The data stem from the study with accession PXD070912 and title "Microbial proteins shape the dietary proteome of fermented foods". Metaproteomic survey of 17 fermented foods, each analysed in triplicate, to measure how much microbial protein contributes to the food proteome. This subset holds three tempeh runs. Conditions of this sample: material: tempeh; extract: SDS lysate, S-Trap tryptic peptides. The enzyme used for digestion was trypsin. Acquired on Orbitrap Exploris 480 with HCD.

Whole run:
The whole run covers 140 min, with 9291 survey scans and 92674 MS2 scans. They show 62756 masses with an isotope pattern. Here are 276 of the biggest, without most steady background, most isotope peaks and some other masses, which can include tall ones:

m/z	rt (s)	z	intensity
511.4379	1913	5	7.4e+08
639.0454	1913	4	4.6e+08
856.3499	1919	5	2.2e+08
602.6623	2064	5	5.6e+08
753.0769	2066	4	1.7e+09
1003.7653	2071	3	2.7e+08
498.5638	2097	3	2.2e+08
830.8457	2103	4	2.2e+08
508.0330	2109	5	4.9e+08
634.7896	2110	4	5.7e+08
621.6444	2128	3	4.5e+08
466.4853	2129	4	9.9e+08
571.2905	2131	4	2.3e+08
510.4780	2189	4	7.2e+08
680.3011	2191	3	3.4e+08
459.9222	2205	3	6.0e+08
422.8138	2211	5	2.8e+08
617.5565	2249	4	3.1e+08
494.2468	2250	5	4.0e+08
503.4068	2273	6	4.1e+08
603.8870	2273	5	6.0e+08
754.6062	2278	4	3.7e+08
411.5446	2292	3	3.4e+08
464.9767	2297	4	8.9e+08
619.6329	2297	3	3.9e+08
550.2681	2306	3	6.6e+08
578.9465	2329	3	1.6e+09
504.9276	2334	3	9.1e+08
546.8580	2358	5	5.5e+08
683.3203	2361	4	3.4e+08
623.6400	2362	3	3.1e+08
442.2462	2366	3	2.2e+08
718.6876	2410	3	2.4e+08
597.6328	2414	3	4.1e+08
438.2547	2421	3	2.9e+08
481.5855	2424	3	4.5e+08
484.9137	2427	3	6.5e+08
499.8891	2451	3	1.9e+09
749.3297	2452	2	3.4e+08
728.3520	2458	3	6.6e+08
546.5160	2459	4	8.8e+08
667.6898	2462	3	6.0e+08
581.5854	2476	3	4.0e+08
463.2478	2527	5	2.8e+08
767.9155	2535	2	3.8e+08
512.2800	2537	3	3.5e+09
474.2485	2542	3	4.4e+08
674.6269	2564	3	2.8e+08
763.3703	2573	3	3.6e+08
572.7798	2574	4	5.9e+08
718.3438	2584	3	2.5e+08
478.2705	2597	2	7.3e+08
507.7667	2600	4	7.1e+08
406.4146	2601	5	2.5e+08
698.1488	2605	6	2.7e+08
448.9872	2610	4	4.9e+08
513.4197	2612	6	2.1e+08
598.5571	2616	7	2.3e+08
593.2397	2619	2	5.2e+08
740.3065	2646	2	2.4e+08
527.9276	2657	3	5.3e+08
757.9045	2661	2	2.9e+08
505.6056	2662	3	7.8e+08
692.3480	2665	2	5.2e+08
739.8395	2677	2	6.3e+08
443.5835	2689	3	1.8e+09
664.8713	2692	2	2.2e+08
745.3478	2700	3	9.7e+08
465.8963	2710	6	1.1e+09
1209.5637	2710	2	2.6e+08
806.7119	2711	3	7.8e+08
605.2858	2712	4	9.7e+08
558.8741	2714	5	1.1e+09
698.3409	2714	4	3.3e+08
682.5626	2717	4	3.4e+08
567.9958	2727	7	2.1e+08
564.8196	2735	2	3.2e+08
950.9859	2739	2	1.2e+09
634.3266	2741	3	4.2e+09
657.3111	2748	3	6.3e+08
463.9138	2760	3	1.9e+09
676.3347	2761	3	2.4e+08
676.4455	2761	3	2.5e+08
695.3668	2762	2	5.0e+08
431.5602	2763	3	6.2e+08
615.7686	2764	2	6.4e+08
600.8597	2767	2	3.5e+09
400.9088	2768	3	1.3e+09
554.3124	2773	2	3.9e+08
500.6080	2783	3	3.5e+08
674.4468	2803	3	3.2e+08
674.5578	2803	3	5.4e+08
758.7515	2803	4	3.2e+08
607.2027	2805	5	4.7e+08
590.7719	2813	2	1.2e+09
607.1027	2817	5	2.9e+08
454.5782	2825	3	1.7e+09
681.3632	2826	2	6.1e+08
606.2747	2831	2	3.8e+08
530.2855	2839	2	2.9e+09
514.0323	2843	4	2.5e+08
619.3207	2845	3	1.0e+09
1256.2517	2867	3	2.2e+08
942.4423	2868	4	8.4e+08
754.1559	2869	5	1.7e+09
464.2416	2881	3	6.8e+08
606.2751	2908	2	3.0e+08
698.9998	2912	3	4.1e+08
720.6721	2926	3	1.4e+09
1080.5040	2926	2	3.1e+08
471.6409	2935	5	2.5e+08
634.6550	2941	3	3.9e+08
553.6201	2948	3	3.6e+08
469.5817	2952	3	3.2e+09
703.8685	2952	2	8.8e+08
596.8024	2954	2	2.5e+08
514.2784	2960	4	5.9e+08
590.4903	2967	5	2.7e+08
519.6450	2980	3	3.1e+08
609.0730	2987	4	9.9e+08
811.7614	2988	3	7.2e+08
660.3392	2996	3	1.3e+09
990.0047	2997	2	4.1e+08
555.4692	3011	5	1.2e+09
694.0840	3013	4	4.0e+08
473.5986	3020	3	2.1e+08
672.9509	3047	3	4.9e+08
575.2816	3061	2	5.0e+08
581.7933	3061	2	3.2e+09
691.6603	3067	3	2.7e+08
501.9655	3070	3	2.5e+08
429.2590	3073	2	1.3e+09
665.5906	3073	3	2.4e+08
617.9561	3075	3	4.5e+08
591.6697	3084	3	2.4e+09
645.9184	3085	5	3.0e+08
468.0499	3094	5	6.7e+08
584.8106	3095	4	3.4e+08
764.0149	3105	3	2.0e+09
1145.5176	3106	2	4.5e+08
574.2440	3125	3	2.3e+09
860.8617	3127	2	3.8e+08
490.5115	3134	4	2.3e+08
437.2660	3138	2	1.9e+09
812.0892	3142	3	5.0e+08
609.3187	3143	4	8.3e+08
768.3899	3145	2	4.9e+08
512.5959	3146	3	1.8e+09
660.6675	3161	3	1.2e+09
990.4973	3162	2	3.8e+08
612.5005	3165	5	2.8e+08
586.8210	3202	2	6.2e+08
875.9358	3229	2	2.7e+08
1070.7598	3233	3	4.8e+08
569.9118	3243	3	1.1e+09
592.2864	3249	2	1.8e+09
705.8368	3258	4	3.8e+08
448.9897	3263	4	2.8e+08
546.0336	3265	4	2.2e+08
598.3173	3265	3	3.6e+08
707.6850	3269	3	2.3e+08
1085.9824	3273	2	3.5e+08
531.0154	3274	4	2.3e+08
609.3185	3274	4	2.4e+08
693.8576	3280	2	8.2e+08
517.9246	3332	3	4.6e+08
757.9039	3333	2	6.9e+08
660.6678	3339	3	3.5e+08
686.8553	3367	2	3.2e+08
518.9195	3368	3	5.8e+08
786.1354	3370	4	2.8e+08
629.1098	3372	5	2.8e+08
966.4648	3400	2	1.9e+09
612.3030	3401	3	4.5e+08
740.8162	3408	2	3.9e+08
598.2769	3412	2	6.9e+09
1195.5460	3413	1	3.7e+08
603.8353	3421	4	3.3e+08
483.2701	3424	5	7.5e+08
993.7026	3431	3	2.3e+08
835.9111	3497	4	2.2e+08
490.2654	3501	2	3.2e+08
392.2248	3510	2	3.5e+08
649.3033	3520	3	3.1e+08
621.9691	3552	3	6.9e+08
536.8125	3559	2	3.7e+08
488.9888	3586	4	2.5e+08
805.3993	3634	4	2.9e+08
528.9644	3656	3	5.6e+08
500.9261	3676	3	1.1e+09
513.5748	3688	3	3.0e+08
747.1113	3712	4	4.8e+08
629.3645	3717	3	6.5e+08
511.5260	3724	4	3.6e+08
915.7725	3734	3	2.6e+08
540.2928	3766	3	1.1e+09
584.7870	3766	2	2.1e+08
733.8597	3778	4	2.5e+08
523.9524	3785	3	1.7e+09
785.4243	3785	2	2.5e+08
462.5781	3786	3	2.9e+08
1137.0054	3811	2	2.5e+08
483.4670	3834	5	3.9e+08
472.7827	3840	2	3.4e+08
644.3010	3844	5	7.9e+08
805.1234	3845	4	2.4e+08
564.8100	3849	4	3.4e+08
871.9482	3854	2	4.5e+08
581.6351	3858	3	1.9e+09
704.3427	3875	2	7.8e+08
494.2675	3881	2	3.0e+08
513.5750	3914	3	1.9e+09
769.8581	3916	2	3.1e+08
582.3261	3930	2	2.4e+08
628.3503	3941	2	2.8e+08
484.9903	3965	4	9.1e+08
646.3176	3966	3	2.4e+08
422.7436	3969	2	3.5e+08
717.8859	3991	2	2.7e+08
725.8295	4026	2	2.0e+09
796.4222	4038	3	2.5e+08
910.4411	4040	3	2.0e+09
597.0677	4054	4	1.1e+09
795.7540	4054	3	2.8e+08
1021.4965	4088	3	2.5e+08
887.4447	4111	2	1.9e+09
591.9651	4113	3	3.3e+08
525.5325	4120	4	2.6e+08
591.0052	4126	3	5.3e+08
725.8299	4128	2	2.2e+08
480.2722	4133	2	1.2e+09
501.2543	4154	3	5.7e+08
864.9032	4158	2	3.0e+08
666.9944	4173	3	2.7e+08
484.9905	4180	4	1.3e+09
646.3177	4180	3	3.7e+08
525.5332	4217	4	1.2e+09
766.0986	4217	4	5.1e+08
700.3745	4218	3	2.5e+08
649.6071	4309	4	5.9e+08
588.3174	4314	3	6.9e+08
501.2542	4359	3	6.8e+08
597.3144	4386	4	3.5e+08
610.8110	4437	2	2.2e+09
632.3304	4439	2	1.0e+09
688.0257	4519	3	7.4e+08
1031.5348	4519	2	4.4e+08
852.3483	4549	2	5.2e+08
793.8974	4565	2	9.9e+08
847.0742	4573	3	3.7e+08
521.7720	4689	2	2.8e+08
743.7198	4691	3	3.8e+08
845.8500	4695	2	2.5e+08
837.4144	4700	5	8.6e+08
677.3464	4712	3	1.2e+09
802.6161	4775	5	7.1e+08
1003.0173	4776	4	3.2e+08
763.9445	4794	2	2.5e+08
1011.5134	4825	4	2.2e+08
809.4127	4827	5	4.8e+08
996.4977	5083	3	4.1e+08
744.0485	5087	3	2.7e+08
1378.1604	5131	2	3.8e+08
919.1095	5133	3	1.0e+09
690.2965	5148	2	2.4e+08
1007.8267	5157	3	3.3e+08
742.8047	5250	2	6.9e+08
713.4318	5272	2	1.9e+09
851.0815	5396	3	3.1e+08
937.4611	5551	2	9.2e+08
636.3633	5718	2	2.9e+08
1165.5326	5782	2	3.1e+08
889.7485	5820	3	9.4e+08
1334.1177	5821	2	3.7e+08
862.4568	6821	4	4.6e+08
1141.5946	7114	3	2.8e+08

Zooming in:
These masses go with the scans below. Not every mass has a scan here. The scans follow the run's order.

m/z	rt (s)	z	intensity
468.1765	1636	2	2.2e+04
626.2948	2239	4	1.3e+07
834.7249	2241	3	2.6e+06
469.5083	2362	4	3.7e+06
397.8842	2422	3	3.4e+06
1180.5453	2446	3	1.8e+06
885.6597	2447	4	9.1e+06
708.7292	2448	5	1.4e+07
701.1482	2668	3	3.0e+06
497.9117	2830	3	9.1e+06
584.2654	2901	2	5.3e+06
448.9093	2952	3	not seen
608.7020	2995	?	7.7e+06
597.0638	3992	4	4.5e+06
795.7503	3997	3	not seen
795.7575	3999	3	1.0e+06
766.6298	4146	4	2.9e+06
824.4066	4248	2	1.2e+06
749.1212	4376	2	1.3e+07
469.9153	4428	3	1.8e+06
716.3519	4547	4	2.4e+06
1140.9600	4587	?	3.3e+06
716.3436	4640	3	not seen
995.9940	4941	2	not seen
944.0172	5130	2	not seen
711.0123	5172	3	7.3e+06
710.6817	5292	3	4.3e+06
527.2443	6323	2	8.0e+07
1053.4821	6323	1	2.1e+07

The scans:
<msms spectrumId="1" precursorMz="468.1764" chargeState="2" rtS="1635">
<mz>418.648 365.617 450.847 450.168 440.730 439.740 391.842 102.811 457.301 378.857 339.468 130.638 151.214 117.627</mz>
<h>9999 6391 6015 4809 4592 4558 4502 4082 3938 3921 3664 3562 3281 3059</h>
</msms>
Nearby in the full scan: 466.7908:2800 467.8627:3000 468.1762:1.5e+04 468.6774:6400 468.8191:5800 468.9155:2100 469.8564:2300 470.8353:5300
Proposed peptide: HC[+57.0215]STC[+57.0215]DR
Estimated confidence: weak
Peak labels: 450.17 is y3

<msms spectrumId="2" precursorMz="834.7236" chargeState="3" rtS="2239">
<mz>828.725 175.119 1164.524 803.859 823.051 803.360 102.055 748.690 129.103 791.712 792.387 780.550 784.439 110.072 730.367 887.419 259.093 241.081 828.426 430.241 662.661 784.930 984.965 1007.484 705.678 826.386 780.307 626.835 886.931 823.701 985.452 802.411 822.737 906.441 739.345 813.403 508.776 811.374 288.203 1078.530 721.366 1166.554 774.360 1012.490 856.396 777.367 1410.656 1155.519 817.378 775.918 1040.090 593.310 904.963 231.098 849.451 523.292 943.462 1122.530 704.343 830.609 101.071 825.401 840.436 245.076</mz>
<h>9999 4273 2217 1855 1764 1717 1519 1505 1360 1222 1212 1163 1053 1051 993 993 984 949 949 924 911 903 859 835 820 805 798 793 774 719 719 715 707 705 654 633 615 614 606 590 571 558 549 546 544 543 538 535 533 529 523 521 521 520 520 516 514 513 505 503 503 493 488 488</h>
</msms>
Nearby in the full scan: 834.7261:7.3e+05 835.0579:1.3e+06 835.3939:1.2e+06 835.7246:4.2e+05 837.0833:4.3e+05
Proposed peptide: INDHHLPQHSSASATNAQYPSAR
Estimated confidence: strong
Peak labels: 101.07 is Imm-Q; 110.07 is Imm-H; 175.12 is y1; 430.24 is y4; 593.31 is y5; 704.34 is y6-17; 721.37 is y6; 730.37 is b6; 739.35 is b14-18(2+); 774.36 is y15(2+); 792.39 is y7; 828.73 is precursor-18(3+); 886.93 is y17(2+); 906.44 is y8; 943.46 is y18(2+); 1007.48 is y9; 1078.53 is y10; 1155.52 is b22-18(2+); 1164.52 is b22(2+); 1410.66 is y14

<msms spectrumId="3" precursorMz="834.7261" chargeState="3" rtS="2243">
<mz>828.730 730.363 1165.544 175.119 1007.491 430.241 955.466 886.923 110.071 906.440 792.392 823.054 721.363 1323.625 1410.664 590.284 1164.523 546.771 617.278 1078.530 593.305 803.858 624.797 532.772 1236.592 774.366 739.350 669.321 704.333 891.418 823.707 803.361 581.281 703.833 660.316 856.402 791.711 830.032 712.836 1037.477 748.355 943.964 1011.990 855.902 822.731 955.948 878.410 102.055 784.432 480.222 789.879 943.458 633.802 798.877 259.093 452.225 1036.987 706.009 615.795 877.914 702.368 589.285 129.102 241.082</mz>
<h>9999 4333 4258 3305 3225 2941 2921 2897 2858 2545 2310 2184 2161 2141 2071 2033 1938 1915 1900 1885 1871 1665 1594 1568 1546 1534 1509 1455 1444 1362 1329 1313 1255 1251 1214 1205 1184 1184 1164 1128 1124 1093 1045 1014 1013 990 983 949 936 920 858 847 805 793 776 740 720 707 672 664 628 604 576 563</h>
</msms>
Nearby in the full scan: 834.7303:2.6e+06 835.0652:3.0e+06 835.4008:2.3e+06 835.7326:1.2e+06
The same precursor as scan 2 and at about the same time. Recurring here: that scan's y7, y8, y9, y10, y14, y15(2+), y17(2+) and y18(2+).
Proposed peptide: INDHHLPQHSSASATNAQYPSAR
Estimated confidence: strong
Peak labels: 110.07 is Imm-H; 175.12 is y1; 430.24 is y4; 452.23 is a4; 480.22 is b4; 546.77 is b9(2+); 581.28 is b10-18(2+); 589.29 is a5; 590.28 is b10(2+); 593.31 is y5; 617.28 is b5; 624.80 is b11-18(2+); 633.80 is b11(2+); 660.32 is b12-18(2+); 669.32 is b12(2+); 702.37 is a6; 703.83 is b13-18(2+); 704.33 is y6-17; 712.84 is b13(2+); 721.36 is y6; 730.36 is b6; 739.35 is b14-18(2+); 748.36 is b14(2+); 774.37 is y15(2+); 789.88 is b15-18(2+); 792.39 is y7; 798.88 is b15(2+); 828.73 is precursor-18(3+); 855.90 is b16(2+); 856.40 is b16(2+)+i; 877.91 is y17-18(2+); 878.41 is y17-17(2+); 886.92 is y17(2+); 891.42 is b17(2+); 906.44 is y8; 943.46 is y18(2+); 943.96 is y18(2+)+i; 955.47 is b8; 1007.49 is y9; 1011.99 is y19(2+); 1036.99 is b19(2+); 1078.53 is y10; 1165.54 is y11; 1236.59 is y12; 1323.63 is y13; 1410.66 is y14

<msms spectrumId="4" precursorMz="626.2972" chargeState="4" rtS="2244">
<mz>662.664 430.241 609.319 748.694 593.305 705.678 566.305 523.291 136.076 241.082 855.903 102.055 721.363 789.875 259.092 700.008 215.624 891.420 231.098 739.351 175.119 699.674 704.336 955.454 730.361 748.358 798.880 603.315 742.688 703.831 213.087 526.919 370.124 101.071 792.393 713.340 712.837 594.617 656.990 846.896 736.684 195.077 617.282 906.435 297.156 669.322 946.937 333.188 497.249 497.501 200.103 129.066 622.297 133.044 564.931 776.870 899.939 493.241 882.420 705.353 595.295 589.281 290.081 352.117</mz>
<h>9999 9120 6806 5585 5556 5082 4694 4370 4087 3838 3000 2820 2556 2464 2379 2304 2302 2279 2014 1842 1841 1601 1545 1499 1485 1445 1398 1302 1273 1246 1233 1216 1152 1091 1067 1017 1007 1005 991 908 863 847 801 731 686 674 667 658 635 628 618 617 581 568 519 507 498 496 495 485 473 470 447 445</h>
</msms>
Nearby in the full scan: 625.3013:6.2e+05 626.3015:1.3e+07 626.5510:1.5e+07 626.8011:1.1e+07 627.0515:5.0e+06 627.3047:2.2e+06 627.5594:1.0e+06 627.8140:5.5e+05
Same neutral mass as scan 3, at another charge and at about the same time. The peaks in common include scan 3's b15(2+), b16(2+), b17(2+), y1, y4, y5, y6 and y7.
Proposed peptide: INDHHLPQHSSASATNAQYPSAR
Estimated confidence: strong
Peak labels: 101.07 is Imm-Q; 136.08 is Imm-Y; 175.12 is y1; 200.10 is int. AQ; 215.62 is y4(2+); 297.16 is y5(2+); 333.19 is y3; 430.24 is y4; 589.28 is a5; 593.31 is y5; 594.62 is b17(3+); 617.28 is b5; 669.32 is b12(2+); 703.83 is b13-18(2+); 704.34 is y6-17; 712.84 is b13(2+); 713.34 is b6-17; 721.36 is y6; 730.36 is b6; 739.35 is b14-18(2+); 748.36 is b14(2+); 789.88 is b15-18(2+); 792.39 is y7; 798.88 is b15(2+); 846.90 is b16-18(2+); 855.90 is b16(2+); 882.42 is b17-18(2+); 891.42 is b17(2+); 946.94 is b18-17(2+); 955.45 is b18(2+)

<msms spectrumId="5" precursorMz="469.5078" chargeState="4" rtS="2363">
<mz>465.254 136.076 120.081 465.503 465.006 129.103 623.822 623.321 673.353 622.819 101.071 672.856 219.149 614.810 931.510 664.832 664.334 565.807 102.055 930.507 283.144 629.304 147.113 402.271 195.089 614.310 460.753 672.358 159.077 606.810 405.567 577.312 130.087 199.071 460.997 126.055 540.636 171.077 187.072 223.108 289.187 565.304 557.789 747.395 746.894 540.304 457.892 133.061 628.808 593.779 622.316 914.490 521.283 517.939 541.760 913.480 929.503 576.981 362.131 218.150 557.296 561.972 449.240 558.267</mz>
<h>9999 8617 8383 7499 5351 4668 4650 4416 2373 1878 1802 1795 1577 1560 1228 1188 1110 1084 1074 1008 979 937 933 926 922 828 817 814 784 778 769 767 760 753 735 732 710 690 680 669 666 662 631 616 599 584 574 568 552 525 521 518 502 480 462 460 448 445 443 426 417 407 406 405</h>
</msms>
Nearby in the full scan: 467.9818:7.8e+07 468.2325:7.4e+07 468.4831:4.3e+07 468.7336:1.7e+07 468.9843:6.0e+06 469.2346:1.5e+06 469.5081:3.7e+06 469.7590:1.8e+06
Proposed peptide: QQFKEDRAEAAAKLAAK
Estimated confidence: strong
Peak labels: 101.07 is a1; 102.06 is Imm-E; 120.08 is Imm-F; 129.10 is y1-18; 130.09 is y1-17; 147.11 is y1; 218.15 is y2; 289.19 is y3; 402.27 is y4; 405.57 is y12(3+); 465.01 is precursor-18(4+); 465.25 is precursor-17(4+); 465.50 is precursor-17(4+)+i; 540.30 is y15(3+); 540.64 is y15(3+)+i; 593.78 is b10-17(2+); 628.81 is b11-18(2+); 629.30 is b11-17(2+)

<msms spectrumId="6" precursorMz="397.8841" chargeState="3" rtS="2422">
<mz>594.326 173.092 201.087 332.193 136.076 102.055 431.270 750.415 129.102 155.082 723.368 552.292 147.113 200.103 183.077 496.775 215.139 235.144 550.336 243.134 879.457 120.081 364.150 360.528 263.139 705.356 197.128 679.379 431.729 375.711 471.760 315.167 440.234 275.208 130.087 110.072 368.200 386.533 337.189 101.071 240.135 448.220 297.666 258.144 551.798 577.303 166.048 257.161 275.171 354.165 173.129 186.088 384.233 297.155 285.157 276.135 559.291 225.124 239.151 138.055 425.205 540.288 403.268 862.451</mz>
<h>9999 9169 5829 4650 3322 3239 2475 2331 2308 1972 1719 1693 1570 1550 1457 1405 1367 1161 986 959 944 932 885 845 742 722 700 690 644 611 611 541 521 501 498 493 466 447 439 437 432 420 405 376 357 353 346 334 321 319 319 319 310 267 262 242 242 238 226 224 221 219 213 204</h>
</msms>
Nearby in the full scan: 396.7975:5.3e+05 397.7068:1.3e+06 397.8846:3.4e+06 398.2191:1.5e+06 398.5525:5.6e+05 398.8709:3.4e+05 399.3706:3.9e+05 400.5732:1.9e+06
Proposed peptide: AQLEAEFQKK
Estimated confidence: very strong
Peak labels: 101.07 is Imm-Q; 102.06 is Imm-E; 120.08 is Imm-F; 129.10 is y1-18; 130.09 is y1-17; 147.11 is y1; 183.08 is b2-17; 200.10 is b2; 275.21 is y2; 375.71 is y6(2+); 403.27 is y3; 425.21 is b4-17; 440.23 is y7(2+); 496.78 is y8(2+); 550.34 is y4; 551.80 is y9-18(2+); 552.29 is y9-17(2+); 679.38 is y5; 750.42 is y6; 879.46 is y7

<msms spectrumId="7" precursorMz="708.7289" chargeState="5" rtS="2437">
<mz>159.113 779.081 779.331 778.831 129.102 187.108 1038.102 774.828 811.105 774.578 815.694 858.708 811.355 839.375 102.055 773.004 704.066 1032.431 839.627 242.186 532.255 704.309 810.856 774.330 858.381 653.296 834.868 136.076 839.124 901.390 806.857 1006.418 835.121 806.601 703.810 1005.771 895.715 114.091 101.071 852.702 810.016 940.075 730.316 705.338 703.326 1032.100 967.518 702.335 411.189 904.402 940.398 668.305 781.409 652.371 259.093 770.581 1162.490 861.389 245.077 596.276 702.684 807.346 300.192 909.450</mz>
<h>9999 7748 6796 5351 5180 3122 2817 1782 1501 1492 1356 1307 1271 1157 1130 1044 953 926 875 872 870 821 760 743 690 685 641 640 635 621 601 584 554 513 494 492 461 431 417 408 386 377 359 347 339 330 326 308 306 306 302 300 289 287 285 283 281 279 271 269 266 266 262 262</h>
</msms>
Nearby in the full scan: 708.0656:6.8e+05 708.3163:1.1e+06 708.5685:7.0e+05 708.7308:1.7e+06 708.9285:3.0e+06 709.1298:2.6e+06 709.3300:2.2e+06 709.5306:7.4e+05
Proposed peptide: SVIKPPTDEQQQRPQEEEEEEEDEKPQC[+57.0215]K
Estimated confidence: strong
Peak labels: 101.07 is Imm-Q; 102.06 is Imm-E; 129.10 is y1-18; 159.11 is a2; 187.11 is b2; 300.19 is b3; 411.19 is int. PPTD; 532.26 is y4; 730.32 is y17(3+); 773.00 is y18(3+); 815.69 is y19(3+); 858.38 is y20(3+); 858.71 is y20(3+)+i; 901.39 is y21(3+); 904.40 is y7; 967.52 is b9; 1005.77 is y24(3+); 1038.10 is y25(3+); 1162.49 is y9

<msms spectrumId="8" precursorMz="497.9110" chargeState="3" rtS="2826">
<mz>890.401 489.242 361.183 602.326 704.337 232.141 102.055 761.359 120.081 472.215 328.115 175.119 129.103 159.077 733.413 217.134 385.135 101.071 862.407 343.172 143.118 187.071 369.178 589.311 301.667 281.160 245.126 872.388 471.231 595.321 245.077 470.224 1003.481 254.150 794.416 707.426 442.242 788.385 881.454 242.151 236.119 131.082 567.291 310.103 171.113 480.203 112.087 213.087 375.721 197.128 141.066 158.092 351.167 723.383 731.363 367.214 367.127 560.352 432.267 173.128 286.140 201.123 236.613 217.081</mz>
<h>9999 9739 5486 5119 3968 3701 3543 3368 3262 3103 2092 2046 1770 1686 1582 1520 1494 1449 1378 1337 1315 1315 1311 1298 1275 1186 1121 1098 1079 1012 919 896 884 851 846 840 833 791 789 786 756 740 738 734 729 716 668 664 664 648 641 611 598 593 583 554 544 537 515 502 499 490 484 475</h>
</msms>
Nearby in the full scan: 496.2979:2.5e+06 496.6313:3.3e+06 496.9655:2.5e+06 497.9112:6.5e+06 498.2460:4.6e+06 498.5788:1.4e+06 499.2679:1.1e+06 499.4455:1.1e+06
Proposed peptide: GERVFDGELQEGR
Estimated confidence: very strong
Peak labels: 101.07 is Imm-Q; 102.06 is Imm-E; 112.09 is Imm-R-17; 120.08 is Imm-F; 158.09 is y1-17; 159.08 is a2; 175.12 is y1; 187.07 is b2; 232.14 is y2; 236.12 is y4-18(2+); 236.61 is y4-17(2+); 242.15 is int. LQ; 245.13 is y4(2+); 301.67 is y5(2+); 343.17 is b3; 361.18 is y3; 442.24 is b4; 471.23 is y4-18; 472.22 is y4-17; 489.24 is y4; 589.31 is b5; 602.33 is y5; 704.34 is b6; 731.36 is y6; 761.36 is b7; 788.39 is y7; 862.41 is a8; 872.39 is b8-18; 890.40 is b8; 1003.48 is b9

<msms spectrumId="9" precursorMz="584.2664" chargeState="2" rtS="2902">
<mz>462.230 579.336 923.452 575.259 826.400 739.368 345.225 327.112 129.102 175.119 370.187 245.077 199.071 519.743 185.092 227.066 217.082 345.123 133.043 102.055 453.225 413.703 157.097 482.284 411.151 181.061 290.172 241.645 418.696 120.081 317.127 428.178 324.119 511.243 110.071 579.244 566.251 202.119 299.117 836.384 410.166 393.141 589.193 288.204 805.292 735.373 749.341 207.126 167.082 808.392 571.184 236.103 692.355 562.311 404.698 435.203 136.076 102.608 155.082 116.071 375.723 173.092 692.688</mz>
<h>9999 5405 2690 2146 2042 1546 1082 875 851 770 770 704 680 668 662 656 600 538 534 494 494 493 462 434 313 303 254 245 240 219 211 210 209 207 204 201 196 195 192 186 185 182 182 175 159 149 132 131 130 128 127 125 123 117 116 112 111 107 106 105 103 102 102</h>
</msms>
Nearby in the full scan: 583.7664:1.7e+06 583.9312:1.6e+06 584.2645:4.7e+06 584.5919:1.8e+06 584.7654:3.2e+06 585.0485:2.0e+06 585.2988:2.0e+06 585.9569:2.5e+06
Proposed peptide: EDPSC[+57.0215]PHGIR
Estimated confidence: very strong
Peak labels: 102.06 is a1; 110.07 is Imm-H; 133.04 is Imm-C(cam); 157.10 is int. PS-28; 167.08 is int. PS-18; 175.12 is y1; 185.09 is int. PS; 217.08 is a2; 227.07 is b2-18; 245.08 is b2; 288.20 is y2; 290.17 is y5(2+); 324.12 is b3-18; 327.11 is int. PSC[+57.0215]-18; 345.12 is int. PSC[+57.0215]; 345.23 is y3; 370.19 is y6(2+); 404.70 is y7-18(2+); 411.15 is b4-18; 413.70 is y7(2+); 453.23 is y8-18(2+); 462.23 is y8(2+); 482.28 is y4; 519.74 is y9(2+); 562.31 is y5-17; 571.18 is b5-18; 575.26 is precursor-18(2+); 579.34 is y5; 589.19 is b5; 739.37 is y6; 805.29 is b7-18; 808.39 is y7-18; 826.40 is y7; 923.45 is y8

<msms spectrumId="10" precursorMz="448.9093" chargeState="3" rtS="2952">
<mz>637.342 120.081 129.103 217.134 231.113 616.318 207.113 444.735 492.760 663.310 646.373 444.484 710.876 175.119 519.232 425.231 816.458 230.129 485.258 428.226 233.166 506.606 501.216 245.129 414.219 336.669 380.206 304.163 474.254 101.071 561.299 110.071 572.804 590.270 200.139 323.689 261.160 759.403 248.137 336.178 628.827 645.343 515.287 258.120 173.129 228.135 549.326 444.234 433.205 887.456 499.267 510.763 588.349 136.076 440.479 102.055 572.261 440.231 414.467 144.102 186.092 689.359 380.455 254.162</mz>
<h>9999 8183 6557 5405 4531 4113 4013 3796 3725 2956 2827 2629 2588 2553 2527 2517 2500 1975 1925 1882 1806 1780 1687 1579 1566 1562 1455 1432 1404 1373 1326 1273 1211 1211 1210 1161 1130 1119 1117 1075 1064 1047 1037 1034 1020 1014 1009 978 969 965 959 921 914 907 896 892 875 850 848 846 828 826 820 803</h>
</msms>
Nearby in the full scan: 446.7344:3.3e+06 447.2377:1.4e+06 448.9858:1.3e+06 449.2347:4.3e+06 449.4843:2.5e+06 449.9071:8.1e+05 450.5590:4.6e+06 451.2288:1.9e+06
Proposed peptide: LSDNVDLEKVGR
Estimated confidence: strong
Peak labels: 102.06 is Imm-E; 173.13 is a2; 175.12 is y1; 515.29 is y9(2+); 572.80 is y10(2+); 588.35 is y5; 616.32 is y11(2+); 816.46 is y7

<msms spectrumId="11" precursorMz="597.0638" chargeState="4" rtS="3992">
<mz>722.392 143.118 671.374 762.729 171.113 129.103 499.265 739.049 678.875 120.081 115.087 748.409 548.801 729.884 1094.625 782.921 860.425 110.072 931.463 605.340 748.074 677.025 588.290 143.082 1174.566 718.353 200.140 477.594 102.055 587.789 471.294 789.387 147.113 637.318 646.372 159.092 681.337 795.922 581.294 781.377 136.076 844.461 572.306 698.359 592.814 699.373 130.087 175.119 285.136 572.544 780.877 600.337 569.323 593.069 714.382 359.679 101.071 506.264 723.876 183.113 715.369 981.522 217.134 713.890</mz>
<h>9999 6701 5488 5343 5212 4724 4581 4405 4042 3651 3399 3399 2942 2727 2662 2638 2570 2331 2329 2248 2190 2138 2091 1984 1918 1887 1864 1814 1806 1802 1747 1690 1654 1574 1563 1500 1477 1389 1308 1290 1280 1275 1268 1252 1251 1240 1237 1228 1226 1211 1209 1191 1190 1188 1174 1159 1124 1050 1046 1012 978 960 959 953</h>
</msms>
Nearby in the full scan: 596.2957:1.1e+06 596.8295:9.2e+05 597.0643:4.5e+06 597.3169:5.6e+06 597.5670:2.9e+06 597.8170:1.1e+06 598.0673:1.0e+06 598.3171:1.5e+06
Proposed peptide: VAADLRDKATAVGWAAAHFSAEK
Estimated confidence: very strong
Peak labels: 102.06 is Imm-E; 110.07 is Imm-H; 120.08 is Imm-F; 129.10 is y1-18; 130.09 is y1-17; 143.12 is a2; 147.11 is y1; 159.09 is Imm-W; 171.11 is b2; 359.68 is y6(2+); 581.29 is y5; 587.79 is y11(2+); 588.29 is y11(2+)+i; 592.81 is precursor-17(4+); 593.07 is precursor-17(4+)+i; 637.32 is y12(2+); 677.03 is y19(3+); 715.37 is y20(3+); 718.35 is y6; 739.05 is y21(3+); 762.73 is y22(3+); 789.39 is y7; 860.43 is y8; 931.46 is y9; 1174.57 is y11

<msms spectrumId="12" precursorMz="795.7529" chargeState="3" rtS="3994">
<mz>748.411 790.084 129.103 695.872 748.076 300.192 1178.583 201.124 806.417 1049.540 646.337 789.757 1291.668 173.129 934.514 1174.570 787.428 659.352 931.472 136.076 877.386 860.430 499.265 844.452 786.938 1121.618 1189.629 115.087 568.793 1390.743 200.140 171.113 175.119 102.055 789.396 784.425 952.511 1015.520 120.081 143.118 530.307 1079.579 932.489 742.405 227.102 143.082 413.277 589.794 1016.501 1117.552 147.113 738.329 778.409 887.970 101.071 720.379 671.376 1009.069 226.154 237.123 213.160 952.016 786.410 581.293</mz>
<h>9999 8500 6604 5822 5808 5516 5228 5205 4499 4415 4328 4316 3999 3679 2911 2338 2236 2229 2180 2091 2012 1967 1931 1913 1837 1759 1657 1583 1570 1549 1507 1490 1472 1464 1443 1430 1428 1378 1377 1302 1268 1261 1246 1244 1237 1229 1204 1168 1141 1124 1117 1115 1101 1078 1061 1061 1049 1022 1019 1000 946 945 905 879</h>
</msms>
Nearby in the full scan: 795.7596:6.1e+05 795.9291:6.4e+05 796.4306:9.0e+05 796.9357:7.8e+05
The same neutral mass as scan 11, at another charge and at about the same time. Recurring here: that scan's b2, y1, y5, y7, y8, y9 and y11.
Proposed peptide: VAADLRDKATAVGWAAAHFSAEK
Estimated confidence: strong
Peak labels: 102.06 is Imm-E; 120.08 is Imm-F; 129.10 is y1-18; 143.12 is a2; 147.11 is y1; 171.11 is b2; 581.29 is y5; 789.40 is y7; 789.76 is precursor-18(3+); 790.08 is precursor-17(3+); 860.43 is y8; 931.47 is y9; 1117.55 is y10; 1174.57 is y11

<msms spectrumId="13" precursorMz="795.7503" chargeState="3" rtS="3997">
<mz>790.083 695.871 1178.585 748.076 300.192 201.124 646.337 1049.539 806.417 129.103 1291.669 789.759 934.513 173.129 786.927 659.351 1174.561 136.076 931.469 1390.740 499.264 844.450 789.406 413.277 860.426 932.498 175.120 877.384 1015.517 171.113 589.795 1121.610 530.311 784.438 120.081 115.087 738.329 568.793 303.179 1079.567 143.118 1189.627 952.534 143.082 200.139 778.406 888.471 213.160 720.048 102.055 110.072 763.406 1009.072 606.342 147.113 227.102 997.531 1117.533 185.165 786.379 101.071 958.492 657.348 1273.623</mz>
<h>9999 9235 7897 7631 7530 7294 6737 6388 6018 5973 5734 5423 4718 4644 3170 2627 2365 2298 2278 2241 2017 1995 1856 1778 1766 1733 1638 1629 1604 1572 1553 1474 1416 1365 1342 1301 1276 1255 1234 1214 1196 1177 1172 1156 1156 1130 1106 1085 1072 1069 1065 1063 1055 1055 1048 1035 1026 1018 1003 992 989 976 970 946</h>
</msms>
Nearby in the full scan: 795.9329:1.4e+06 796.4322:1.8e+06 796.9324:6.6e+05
The same neutral mass as scan 11, in a different charge state and at about the same time. Recurring here: scan 11's b2, y1, y8, y9 and y11.
Proposed peptide: VAADLRDKATAVGWAAAHFSAEK
Estimated confidence: strong
Peak labels: 102.06 is Imm-E; 110.07 is Imm-H; 120.08 is Imm-F; 129.10 is y1-18; 143.12 is a2; 147.11 is y1; 171.11 is b2; 606.34 is b12(2+); 763.41 is b15(2+); 789.76 is precursor-18(3+); 790.08 is precursor-17(3+); 860.43 is y8; 931.47 is y9; 958.49 is y18(2+); 1117.53 is y10; 1174.56 is y11; 1273.62 is y12

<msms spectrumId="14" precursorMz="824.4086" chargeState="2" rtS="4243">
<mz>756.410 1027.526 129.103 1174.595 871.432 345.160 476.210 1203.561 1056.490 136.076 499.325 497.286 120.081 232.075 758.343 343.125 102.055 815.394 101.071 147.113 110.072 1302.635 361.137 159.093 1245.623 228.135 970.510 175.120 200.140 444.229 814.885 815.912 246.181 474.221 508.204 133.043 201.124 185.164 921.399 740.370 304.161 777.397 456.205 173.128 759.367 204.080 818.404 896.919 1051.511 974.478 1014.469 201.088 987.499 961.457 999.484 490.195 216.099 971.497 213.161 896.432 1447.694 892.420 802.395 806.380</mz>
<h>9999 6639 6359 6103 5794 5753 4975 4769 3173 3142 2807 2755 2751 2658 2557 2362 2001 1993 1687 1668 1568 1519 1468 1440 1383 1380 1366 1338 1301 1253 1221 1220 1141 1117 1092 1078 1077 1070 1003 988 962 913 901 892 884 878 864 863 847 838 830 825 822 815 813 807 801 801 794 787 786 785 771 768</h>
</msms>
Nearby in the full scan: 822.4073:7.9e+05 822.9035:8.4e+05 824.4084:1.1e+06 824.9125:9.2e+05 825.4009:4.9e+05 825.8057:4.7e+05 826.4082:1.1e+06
Proposed peptide: ISDSAFGVDPC[+57.0215]PGVVK
Estimated confidence: very strong
Peak labels: 120.08 is Imm-F; 129.10 is y1-18; 133.04 is Imm-C(cam); 147.11 is y1; 173.13 is a2; 201.12 is b2; 246.18 is y2; 361.14 is int. SDSA; 456.21 is b5-18; 474.22 is b5; 499.33 is y5; 756.41 is y7; 759.37 is b8-18; 871.43 is y8; 970.51 is y9; 1027.53 is y10; 1174.60 is y11; 1245.62 is y12; 1447.69 is y14

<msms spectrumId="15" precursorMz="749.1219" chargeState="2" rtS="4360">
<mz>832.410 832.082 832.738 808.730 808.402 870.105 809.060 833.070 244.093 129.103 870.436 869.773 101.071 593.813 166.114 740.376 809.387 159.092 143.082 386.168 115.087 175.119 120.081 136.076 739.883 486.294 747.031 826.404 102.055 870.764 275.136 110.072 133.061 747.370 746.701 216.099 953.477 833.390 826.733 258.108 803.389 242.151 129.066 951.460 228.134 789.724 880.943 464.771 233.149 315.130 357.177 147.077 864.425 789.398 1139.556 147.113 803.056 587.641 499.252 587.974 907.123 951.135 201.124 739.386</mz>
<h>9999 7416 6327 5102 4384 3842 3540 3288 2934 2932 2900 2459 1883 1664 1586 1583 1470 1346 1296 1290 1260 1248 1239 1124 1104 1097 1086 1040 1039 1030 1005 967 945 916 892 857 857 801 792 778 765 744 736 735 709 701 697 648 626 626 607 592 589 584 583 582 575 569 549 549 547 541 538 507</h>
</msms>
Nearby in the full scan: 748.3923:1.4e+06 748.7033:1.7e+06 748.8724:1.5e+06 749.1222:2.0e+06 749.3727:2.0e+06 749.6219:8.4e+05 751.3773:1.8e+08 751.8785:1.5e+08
Proposed peptide: unidentified

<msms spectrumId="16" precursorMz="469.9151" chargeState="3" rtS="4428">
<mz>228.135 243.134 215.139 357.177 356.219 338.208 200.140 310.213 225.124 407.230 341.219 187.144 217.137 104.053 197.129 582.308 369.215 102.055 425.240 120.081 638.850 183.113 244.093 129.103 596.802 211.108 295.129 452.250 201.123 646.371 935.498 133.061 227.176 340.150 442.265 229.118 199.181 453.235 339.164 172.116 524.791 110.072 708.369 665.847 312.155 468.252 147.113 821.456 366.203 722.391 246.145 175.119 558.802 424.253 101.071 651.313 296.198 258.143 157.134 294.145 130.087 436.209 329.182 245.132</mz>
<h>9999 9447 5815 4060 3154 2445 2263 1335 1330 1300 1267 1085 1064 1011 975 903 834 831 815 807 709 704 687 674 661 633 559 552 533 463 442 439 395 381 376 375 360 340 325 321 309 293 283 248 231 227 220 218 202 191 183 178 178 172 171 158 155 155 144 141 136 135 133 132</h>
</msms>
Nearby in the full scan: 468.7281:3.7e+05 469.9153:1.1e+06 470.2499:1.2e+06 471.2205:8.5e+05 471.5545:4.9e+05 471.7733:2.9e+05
Proposed peptide: MLDINLFREEK
Estimated confidence: strong
Peak labels: 102.06 is Imm-E; 104.05 is Imm-M; 120.08 is Imm-F; 129.10 is y1-18; 130.09 is y1-17; 147.11 is y1; 217.14 is a2; 245.13 is b2; 258.14 is y2-18; 468.25 is y7(2+); 524.79 is y8(2+); 582.31 is y9(2+); 638.85 is y10(2+); 708.37 is y5; 821.46 is y6; 935.50 is y7

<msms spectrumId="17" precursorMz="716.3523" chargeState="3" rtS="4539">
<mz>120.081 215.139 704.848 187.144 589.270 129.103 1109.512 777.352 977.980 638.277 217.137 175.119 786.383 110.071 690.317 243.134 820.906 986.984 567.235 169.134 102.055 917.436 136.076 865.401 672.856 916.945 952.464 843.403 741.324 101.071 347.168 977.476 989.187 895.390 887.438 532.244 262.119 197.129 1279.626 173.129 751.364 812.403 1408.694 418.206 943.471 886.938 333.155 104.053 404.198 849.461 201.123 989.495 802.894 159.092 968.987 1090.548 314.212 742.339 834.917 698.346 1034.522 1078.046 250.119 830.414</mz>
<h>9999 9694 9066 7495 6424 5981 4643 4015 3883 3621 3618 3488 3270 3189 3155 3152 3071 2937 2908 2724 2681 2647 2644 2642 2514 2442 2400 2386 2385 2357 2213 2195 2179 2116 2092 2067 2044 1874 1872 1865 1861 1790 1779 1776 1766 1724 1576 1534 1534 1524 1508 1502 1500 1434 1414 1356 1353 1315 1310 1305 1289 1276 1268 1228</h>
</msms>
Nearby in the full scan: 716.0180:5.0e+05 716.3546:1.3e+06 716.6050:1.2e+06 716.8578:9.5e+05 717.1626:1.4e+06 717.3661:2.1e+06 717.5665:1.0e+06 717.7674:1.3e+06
Proposed peptide: ELAFNYPSEM[+15.9949]VNGVFERK via the M+1 peak
Estimated confidence: strong
Peak labels: 102.06 is a1; 104.05 is Imm-M; 120.08 is Imm-F; 129.10 is y1-18; 136.08 is Imm-Y; 215.14 is a2; 243.13 is b2; 333.16 is int. AFN; 672.86 is y12-64(2+); 704.85 is y12(2+); 786.38 is y13(2+); 843.40 is y14(2+); 849.46 is y7; 916.95 is y15(2+); 952.46 is y16(2+); 1408.69 is y12

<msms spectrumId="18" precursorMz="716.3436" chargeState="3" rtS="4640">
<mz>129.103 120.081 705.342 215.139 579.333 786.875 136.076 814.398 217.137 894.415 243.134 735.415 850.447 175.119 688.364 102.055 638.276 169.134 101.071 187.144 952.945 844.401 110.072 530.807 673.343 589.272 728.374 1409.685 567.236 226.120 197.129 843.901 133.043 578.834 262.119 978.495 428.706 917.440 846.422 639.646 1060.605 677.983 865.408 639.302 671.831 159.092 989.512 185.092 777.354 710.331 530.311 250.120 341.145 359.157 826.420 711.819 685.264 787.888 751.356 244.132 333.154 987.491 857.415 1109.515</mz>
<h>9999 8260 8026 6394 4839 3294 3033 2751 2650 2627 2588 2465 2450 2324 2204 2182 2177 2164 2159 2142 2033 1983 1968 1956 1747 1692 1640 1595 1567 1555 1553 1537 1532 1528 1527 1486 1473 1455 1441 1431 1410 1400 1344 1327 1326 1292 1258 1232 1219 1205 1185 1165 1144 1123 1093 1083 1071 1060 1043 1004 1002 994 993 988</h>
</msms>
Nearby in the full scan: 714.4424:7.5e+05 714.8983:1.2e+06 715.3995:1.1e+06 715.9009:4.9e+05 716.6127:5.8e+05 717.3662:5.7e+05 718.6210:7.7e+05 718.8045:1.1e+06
Proposed peptide: ELAFNYPSEM[+15.9949]VN[+0.9840]GVFERK
Estimated confidence: strong
Peak labels: 102.06 is a1; 120.08 is Imm-F; 129.10 is y1-18; 136.08 is Imm-Y; 215.14 is a2; 243.13 is b2; 579.33 is y4; 673.34 is y12-64(2+); 705.34 is y12(2+); 710.33 is precursor-18(3+); 735.42 is y6; 786.88 is y13(2+); 843.90 is y14(2+); 844.40 is y14(2+)+i; 850.45 is y7; 917.44 is y15(2+); 952.95 is y16(2+); 1409.69 is y12

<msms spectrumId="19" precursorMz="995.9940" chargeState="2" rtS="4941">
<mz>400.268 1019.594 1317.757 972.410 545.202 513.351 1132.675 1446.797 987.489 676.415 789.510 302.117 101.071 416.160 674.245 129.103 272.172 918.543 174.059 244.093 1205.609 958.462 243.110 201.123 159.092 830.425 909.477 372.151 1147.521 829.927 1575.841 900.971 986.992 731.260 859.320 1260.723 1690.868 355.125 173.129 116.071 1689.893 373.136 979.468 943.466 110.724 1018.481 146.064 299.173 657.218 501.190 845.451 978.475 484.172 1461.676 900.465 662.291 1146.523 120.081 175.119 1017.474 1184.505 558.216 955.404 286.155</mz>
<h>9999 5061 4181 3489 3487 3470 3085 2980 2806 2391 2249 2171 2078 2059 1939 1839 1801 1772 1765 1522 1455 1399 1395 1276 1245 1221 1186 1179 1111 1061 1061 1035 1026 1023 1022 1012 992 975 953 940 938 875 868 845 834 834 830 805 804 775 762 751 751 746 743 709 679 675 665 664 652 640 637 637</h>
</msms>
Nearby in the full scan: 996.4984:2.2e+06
Proposed peptide: [+42.0106]-MQNEEGQITELYIPRK
Estimated confidence: very strong
Peak labels: 101.07 is Imm-Q; 129.10 is y1-18; 146.06 is a1; 174.06 is b1; 243.11 is int. QN; 244.09 is int. NE; 299.17 is int. GQI; 302.12 is b2; 355.13 is int. NEE-18; 372.15 is int. QNE; 373.14 is int. NEE; 400.27 is y3; 416.16 is b3; 513.35 is y4; 545.20 is b4; 657.22 is b5-17; 674.25 is b5; 676.42 is y5; 845.45 is y14(2+); 859.32 is b7; 900.47 is y15-18(2+); 900.97 is y15-18(2+)+i; 909.48 is y15(2+); 918.54 is y7; 972.41 is b8; 986.99 is precursor-18(2+); 987.49 is precursor-17(2+); 1019.59 is y8; 1132.68 is y9; 1260.72 is y10; 1317.76 is y11; 1446.80 is y12; 1575.84 is y13; 1689.89 is y14

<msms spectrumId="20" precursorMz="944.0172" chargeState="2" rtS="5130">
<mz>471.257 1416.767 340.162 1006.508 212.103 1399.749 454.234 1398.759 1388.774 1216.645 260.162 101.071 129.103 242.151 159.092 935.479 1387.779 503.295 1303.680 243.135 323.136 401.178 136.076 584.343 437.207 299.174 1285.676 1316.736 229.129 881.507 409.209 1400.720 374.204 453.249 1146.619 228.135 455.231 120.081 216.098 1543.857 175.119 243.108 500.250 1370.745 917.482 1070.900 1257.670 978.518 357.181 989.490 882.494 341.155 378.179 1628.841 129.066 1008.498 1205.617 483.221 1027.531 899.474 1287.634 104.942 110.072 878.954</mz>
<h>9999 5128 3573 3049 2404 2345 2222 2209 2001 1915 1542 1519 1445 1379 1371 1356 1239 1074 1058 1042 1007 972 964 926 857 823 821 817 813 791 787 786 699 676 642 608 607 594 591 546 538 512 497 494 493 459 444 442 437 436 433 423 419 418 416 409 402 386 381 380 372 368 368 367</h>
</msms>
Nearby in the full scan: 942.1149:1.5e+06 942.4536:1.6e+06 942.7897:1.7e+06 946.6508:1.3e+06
Proposed peptide: NTQGVAGLGHAPISLPNQL
Estimated confidence: very strong
Peak labels: 101.07 is Imm-Q; 110.07 is Imm-H; 129.07 is int. AG; 212.10 is int. PN; 216.10 is b2; 228.14 is int. GVA; 242.15 is y2-18; 243.11 is int. NQ; 243.14 is y2-17; 260.16 is y2; 299.17 is int. AGLG; 340.16 is int. PNQ; 357.18 is y3-17; 374.20 is y3; 401.18 is b4; 453.25 is y4-18; 454.23 is y4-17; 471.26 is y4; 483.22 is b5-17; 500.25 is b5; 584.34 is y5; 881.51 is y8; 935.48 is b10; 978.52 is a11; 989.49 is b11-17; 1006.51 is b11; 1146.62 is y11; 1216.65 is b13; 1285.68 is b14-18; 1303.68 is b14; 1316.74 is y13; 1370.75 is y14-17; 1387.78 is y14; 1388.77 is a15; 1398.76 is b15-18; 1399.75 is b15-17; 1416.77 is b15; 1543.86 is y16

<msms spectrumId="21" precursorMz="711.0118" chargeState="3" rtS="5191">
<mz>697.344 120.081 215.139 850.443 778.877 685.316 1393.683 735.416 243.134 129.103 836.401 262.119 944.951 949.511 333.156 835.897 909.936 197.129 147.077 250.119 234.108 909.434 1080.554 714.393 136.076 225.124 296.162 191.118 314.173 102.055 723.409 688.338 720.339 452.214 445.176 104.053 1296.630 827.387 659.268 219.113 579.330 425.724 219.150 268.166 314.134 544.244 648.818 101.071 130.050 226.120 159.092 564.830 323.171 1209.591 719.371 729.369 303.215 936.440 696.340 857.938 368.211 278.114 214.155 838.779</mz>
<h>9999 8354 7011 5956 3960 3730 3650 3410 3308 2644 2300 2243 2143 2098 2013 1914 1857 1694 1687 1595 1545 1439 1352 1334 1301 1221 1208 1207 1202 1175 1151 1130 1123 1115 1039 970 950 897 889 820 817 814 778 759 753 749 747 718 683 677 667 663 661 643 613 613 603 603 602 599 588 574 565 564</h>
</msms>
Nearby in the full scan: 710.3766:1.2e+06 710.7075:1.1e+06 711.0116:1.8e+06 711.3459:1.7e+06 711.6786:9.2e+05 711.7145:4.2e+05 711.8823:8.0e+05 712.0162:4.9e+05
Against scan 18, the neutral mass is about 16.00 Da lighter. Recurring here: that scan's b2, y4, y6 and y7. Moved by the same mass, divided by the ion's charge: scan 18's y12 to 1393.68, y12(2+) to 697.34, y13(2+) to 778.88, y14(2+) to 835.90, y15(2+) to 909.43.
Proposed peptide: ELAFNYPSEMVN[+0.9840]GVFERK
Estimated confidence: very strong
Peak labels: 102.06 is a1; 104.05 is Imm-M; 120.08 is Imm-F; 129.10 is y1-18; 136.08 is Imm-Y; 191.12 is int. AF-28; 215.14 is a2; 219.11 is int. AF; 225.12 is b2-18; 243.13 is b2; 250.12 is int. NY-28; 262.12 is int. FN; 278.11 is int. NY; 296.16 is b3-18; 303.22 is y2; 314.13 is int. PSE; 314.17 is b3; 333.16 is int. AFN; 368.21 is y6(2+); 425.72 is y7(2+); 445.18 is int. PSEM; 544.24 is int. PSEMV; 579.33 is y4; 648.82 is y11(2+); 659.27 is int. PSEMVN[+0.9840]; 688.34 is y12-18(2+); 697.34 is y12(2+); 720.34 is b6-18; 735.42 is y6; 778.88 is y13(2+); 827.39 is y14-17(2+); 835.90 is y14(2+); 836.40 is y14(2+)+i; 850.44 is y7; 909.43 is y15(2+); 909.94 is y15(2+)+i; 936.44 is y16-17(2+); 944.95 is y16(2+); 949.51 is y8; 1080.55 is y9; 1209.59 is y10; 1296.63 is y11; 1393.68 is y12

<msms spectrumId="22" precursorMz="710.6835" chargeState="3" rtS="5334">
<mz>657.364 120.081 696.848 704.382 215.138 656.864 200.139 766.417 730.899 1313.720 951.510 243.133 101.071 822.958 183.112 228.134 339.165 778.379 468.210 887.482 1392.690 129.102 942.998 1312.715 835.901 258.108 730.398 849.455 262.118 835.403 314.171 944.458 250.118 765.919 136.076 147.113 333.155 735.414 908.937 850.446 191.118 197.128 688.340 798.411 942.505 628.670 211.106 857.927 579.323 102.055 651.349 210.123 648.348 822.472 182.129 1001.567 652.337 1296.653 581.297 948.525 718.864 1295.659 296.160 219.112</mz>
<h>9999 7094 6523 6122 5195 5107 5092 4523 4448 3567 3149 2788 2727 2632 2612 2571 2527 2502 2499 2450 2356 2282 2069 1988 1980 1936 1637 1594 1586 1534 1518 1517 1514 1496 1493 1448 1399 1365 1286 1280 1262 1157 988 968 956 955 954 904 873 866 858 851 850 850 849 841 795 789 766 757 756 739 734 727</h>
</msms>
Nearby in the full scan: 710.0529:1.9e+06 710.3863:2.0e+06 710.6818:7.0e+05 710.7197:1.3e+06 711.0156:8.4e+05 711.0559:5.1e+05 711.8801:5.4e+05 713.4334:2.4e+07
Compared with scan 21, the neutral mass is about 0.98 Da lighter. Shared peaks include that scan's b2, b3, y4 and y6. Shifted by that mass, divided by the ion's charge: that scan's y7 to 849.46, y8 to 948.53, y12 to 1392.69, y12(2+) to 696.85, y13(2+) to 778.38.
Proposed peptide: ELAFNYPSEMVNGVFERK
Estimated confidence: very strong
Peak labels: 102.06 is a1; 120.08 is Imm-F; 129.10 is y1-18; 136.08 is Imm-Y; 147.11 is y1; 215.14 is a2; 243.13 is b2; 296.16 is b3-18; 314.17 is b3; 333.16 is int. AFN; 579.32 is y4; 688.34 is y12-17(2+); 696.85 is y12(2+); 735.41 is y6; 778.38 is y13(2+); 835.40 is b7; 849.46 is y7; 908.94 is y15(2+); 944.46 is y16(2+); 948.53 is y8; 1392.69 is y12

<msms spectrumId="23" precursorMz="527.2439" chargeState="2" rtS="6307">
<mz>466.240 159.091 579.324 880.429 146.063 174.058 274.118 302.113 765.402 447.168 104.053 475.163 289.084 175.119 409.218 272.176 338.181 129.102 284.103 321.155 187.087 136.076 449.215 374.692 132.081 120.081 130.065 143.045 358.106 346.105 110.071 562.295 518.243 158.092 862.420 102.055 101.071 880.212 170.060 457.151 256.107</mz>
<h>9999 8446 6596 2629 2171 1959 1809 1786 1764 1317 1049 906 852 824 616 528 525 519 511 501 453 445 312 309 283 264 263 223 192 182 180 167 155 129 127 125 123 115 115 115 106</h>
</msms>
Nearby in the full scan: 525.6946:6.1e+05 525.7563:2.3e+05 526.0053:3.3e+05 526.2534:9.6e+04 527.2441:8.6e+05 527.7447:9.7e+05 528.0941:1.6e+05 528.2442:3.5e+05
Proposed peptide: [+42.0106]-MDWIGAYR
Estimated confidence: very strong
Peak labels: 104.05 is Imm-M; 136.08 is Imm-Y; 146.06 is a1; 158.09 is y1-17; 159.09 is Imm-W; 174.06 is b1; 175.12 is y1; 274.12 is int. DW-28; 289.08 is b2; 302.11 is int. DW; 321.16 is y2-17; 338.18 is y2; 374.69 is y6-17(2+); 409.22 is y3; 447.17 is a3; 449.22 is y4-17; 457.15 is b3-18; 466.24 is y4; 475.16 is b3; 518.24 is precursor-18(2+); 562.30 is y5-17; 579.32 is y5; 765.40 is y6; 862.42 is y7-18; 880.43 is y7

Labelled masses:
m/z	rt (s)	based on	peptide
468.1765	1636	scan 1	HC[+57.0215]STC[+57.0215]DR (uncertain)
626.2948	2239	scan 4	INDHHLPQHSSASATNAQYPSAR
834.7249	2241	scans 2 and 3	INDHHLPQHSSASATNAQYPSAR
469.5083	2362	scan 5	QQFKEDRAEAAAKLAAK
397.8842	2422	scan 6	AQLEAEFQKK
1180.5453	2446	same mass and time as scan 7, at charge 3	SVIKPPTDEQQQRPQEEEEEEEDEKPQC[+57.0215]K
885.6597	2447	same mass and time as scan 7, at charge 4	SVIKPPTDEQQQRPQEEEEEEEDEKPQC[+57.0215]K
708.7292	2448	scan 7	SVIKPPTDEQQQRPQEEEEEEEDEKPQC[+57.0215]K
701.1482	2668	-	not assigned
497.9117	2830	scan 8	GERVFDGELQEGR
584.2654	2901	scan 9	EDPSC[+57.0215]PHGIR
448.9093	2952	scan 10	LSDNVDLEKVGR
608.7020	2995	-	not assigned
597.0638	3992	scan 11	VAADLRDKATAVGWAAAHFSAEK
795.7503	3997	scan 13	VAADLRDKATAVGWAAAHFSAEK
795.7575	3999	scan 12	VAADLRDKATAVGWAAAHFSAEK
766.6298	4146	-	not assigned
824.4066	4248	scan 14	ISDSAFGVDPC[+57.0215]PGVVK
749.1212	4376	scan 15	not assigned
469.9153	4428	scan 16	MLDINLFREEK
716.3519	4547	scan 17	ELAFNYPSEM[+15.9949]VNGVFERK via the M+1 peak
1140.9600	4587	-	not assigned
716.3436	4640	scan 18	ELAFNYPSEM[+15.9949]VN[+0.9840]GVFERK
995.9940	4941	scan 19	[+42.0106]-MQNEEGQITELYIPRK
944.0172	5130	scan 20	NTQGVAGLGHAPISLPNQL
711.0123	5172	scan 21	ELAFNYPSEMVN[+0.9840]GVFERK
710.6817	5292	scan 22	ELAFNYPSEMVNGVFERK
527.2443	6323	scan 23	[+42.0106]-MDWIGAYR
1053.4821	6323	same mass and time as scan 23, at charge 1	[+42.0106]-MDWIGAYR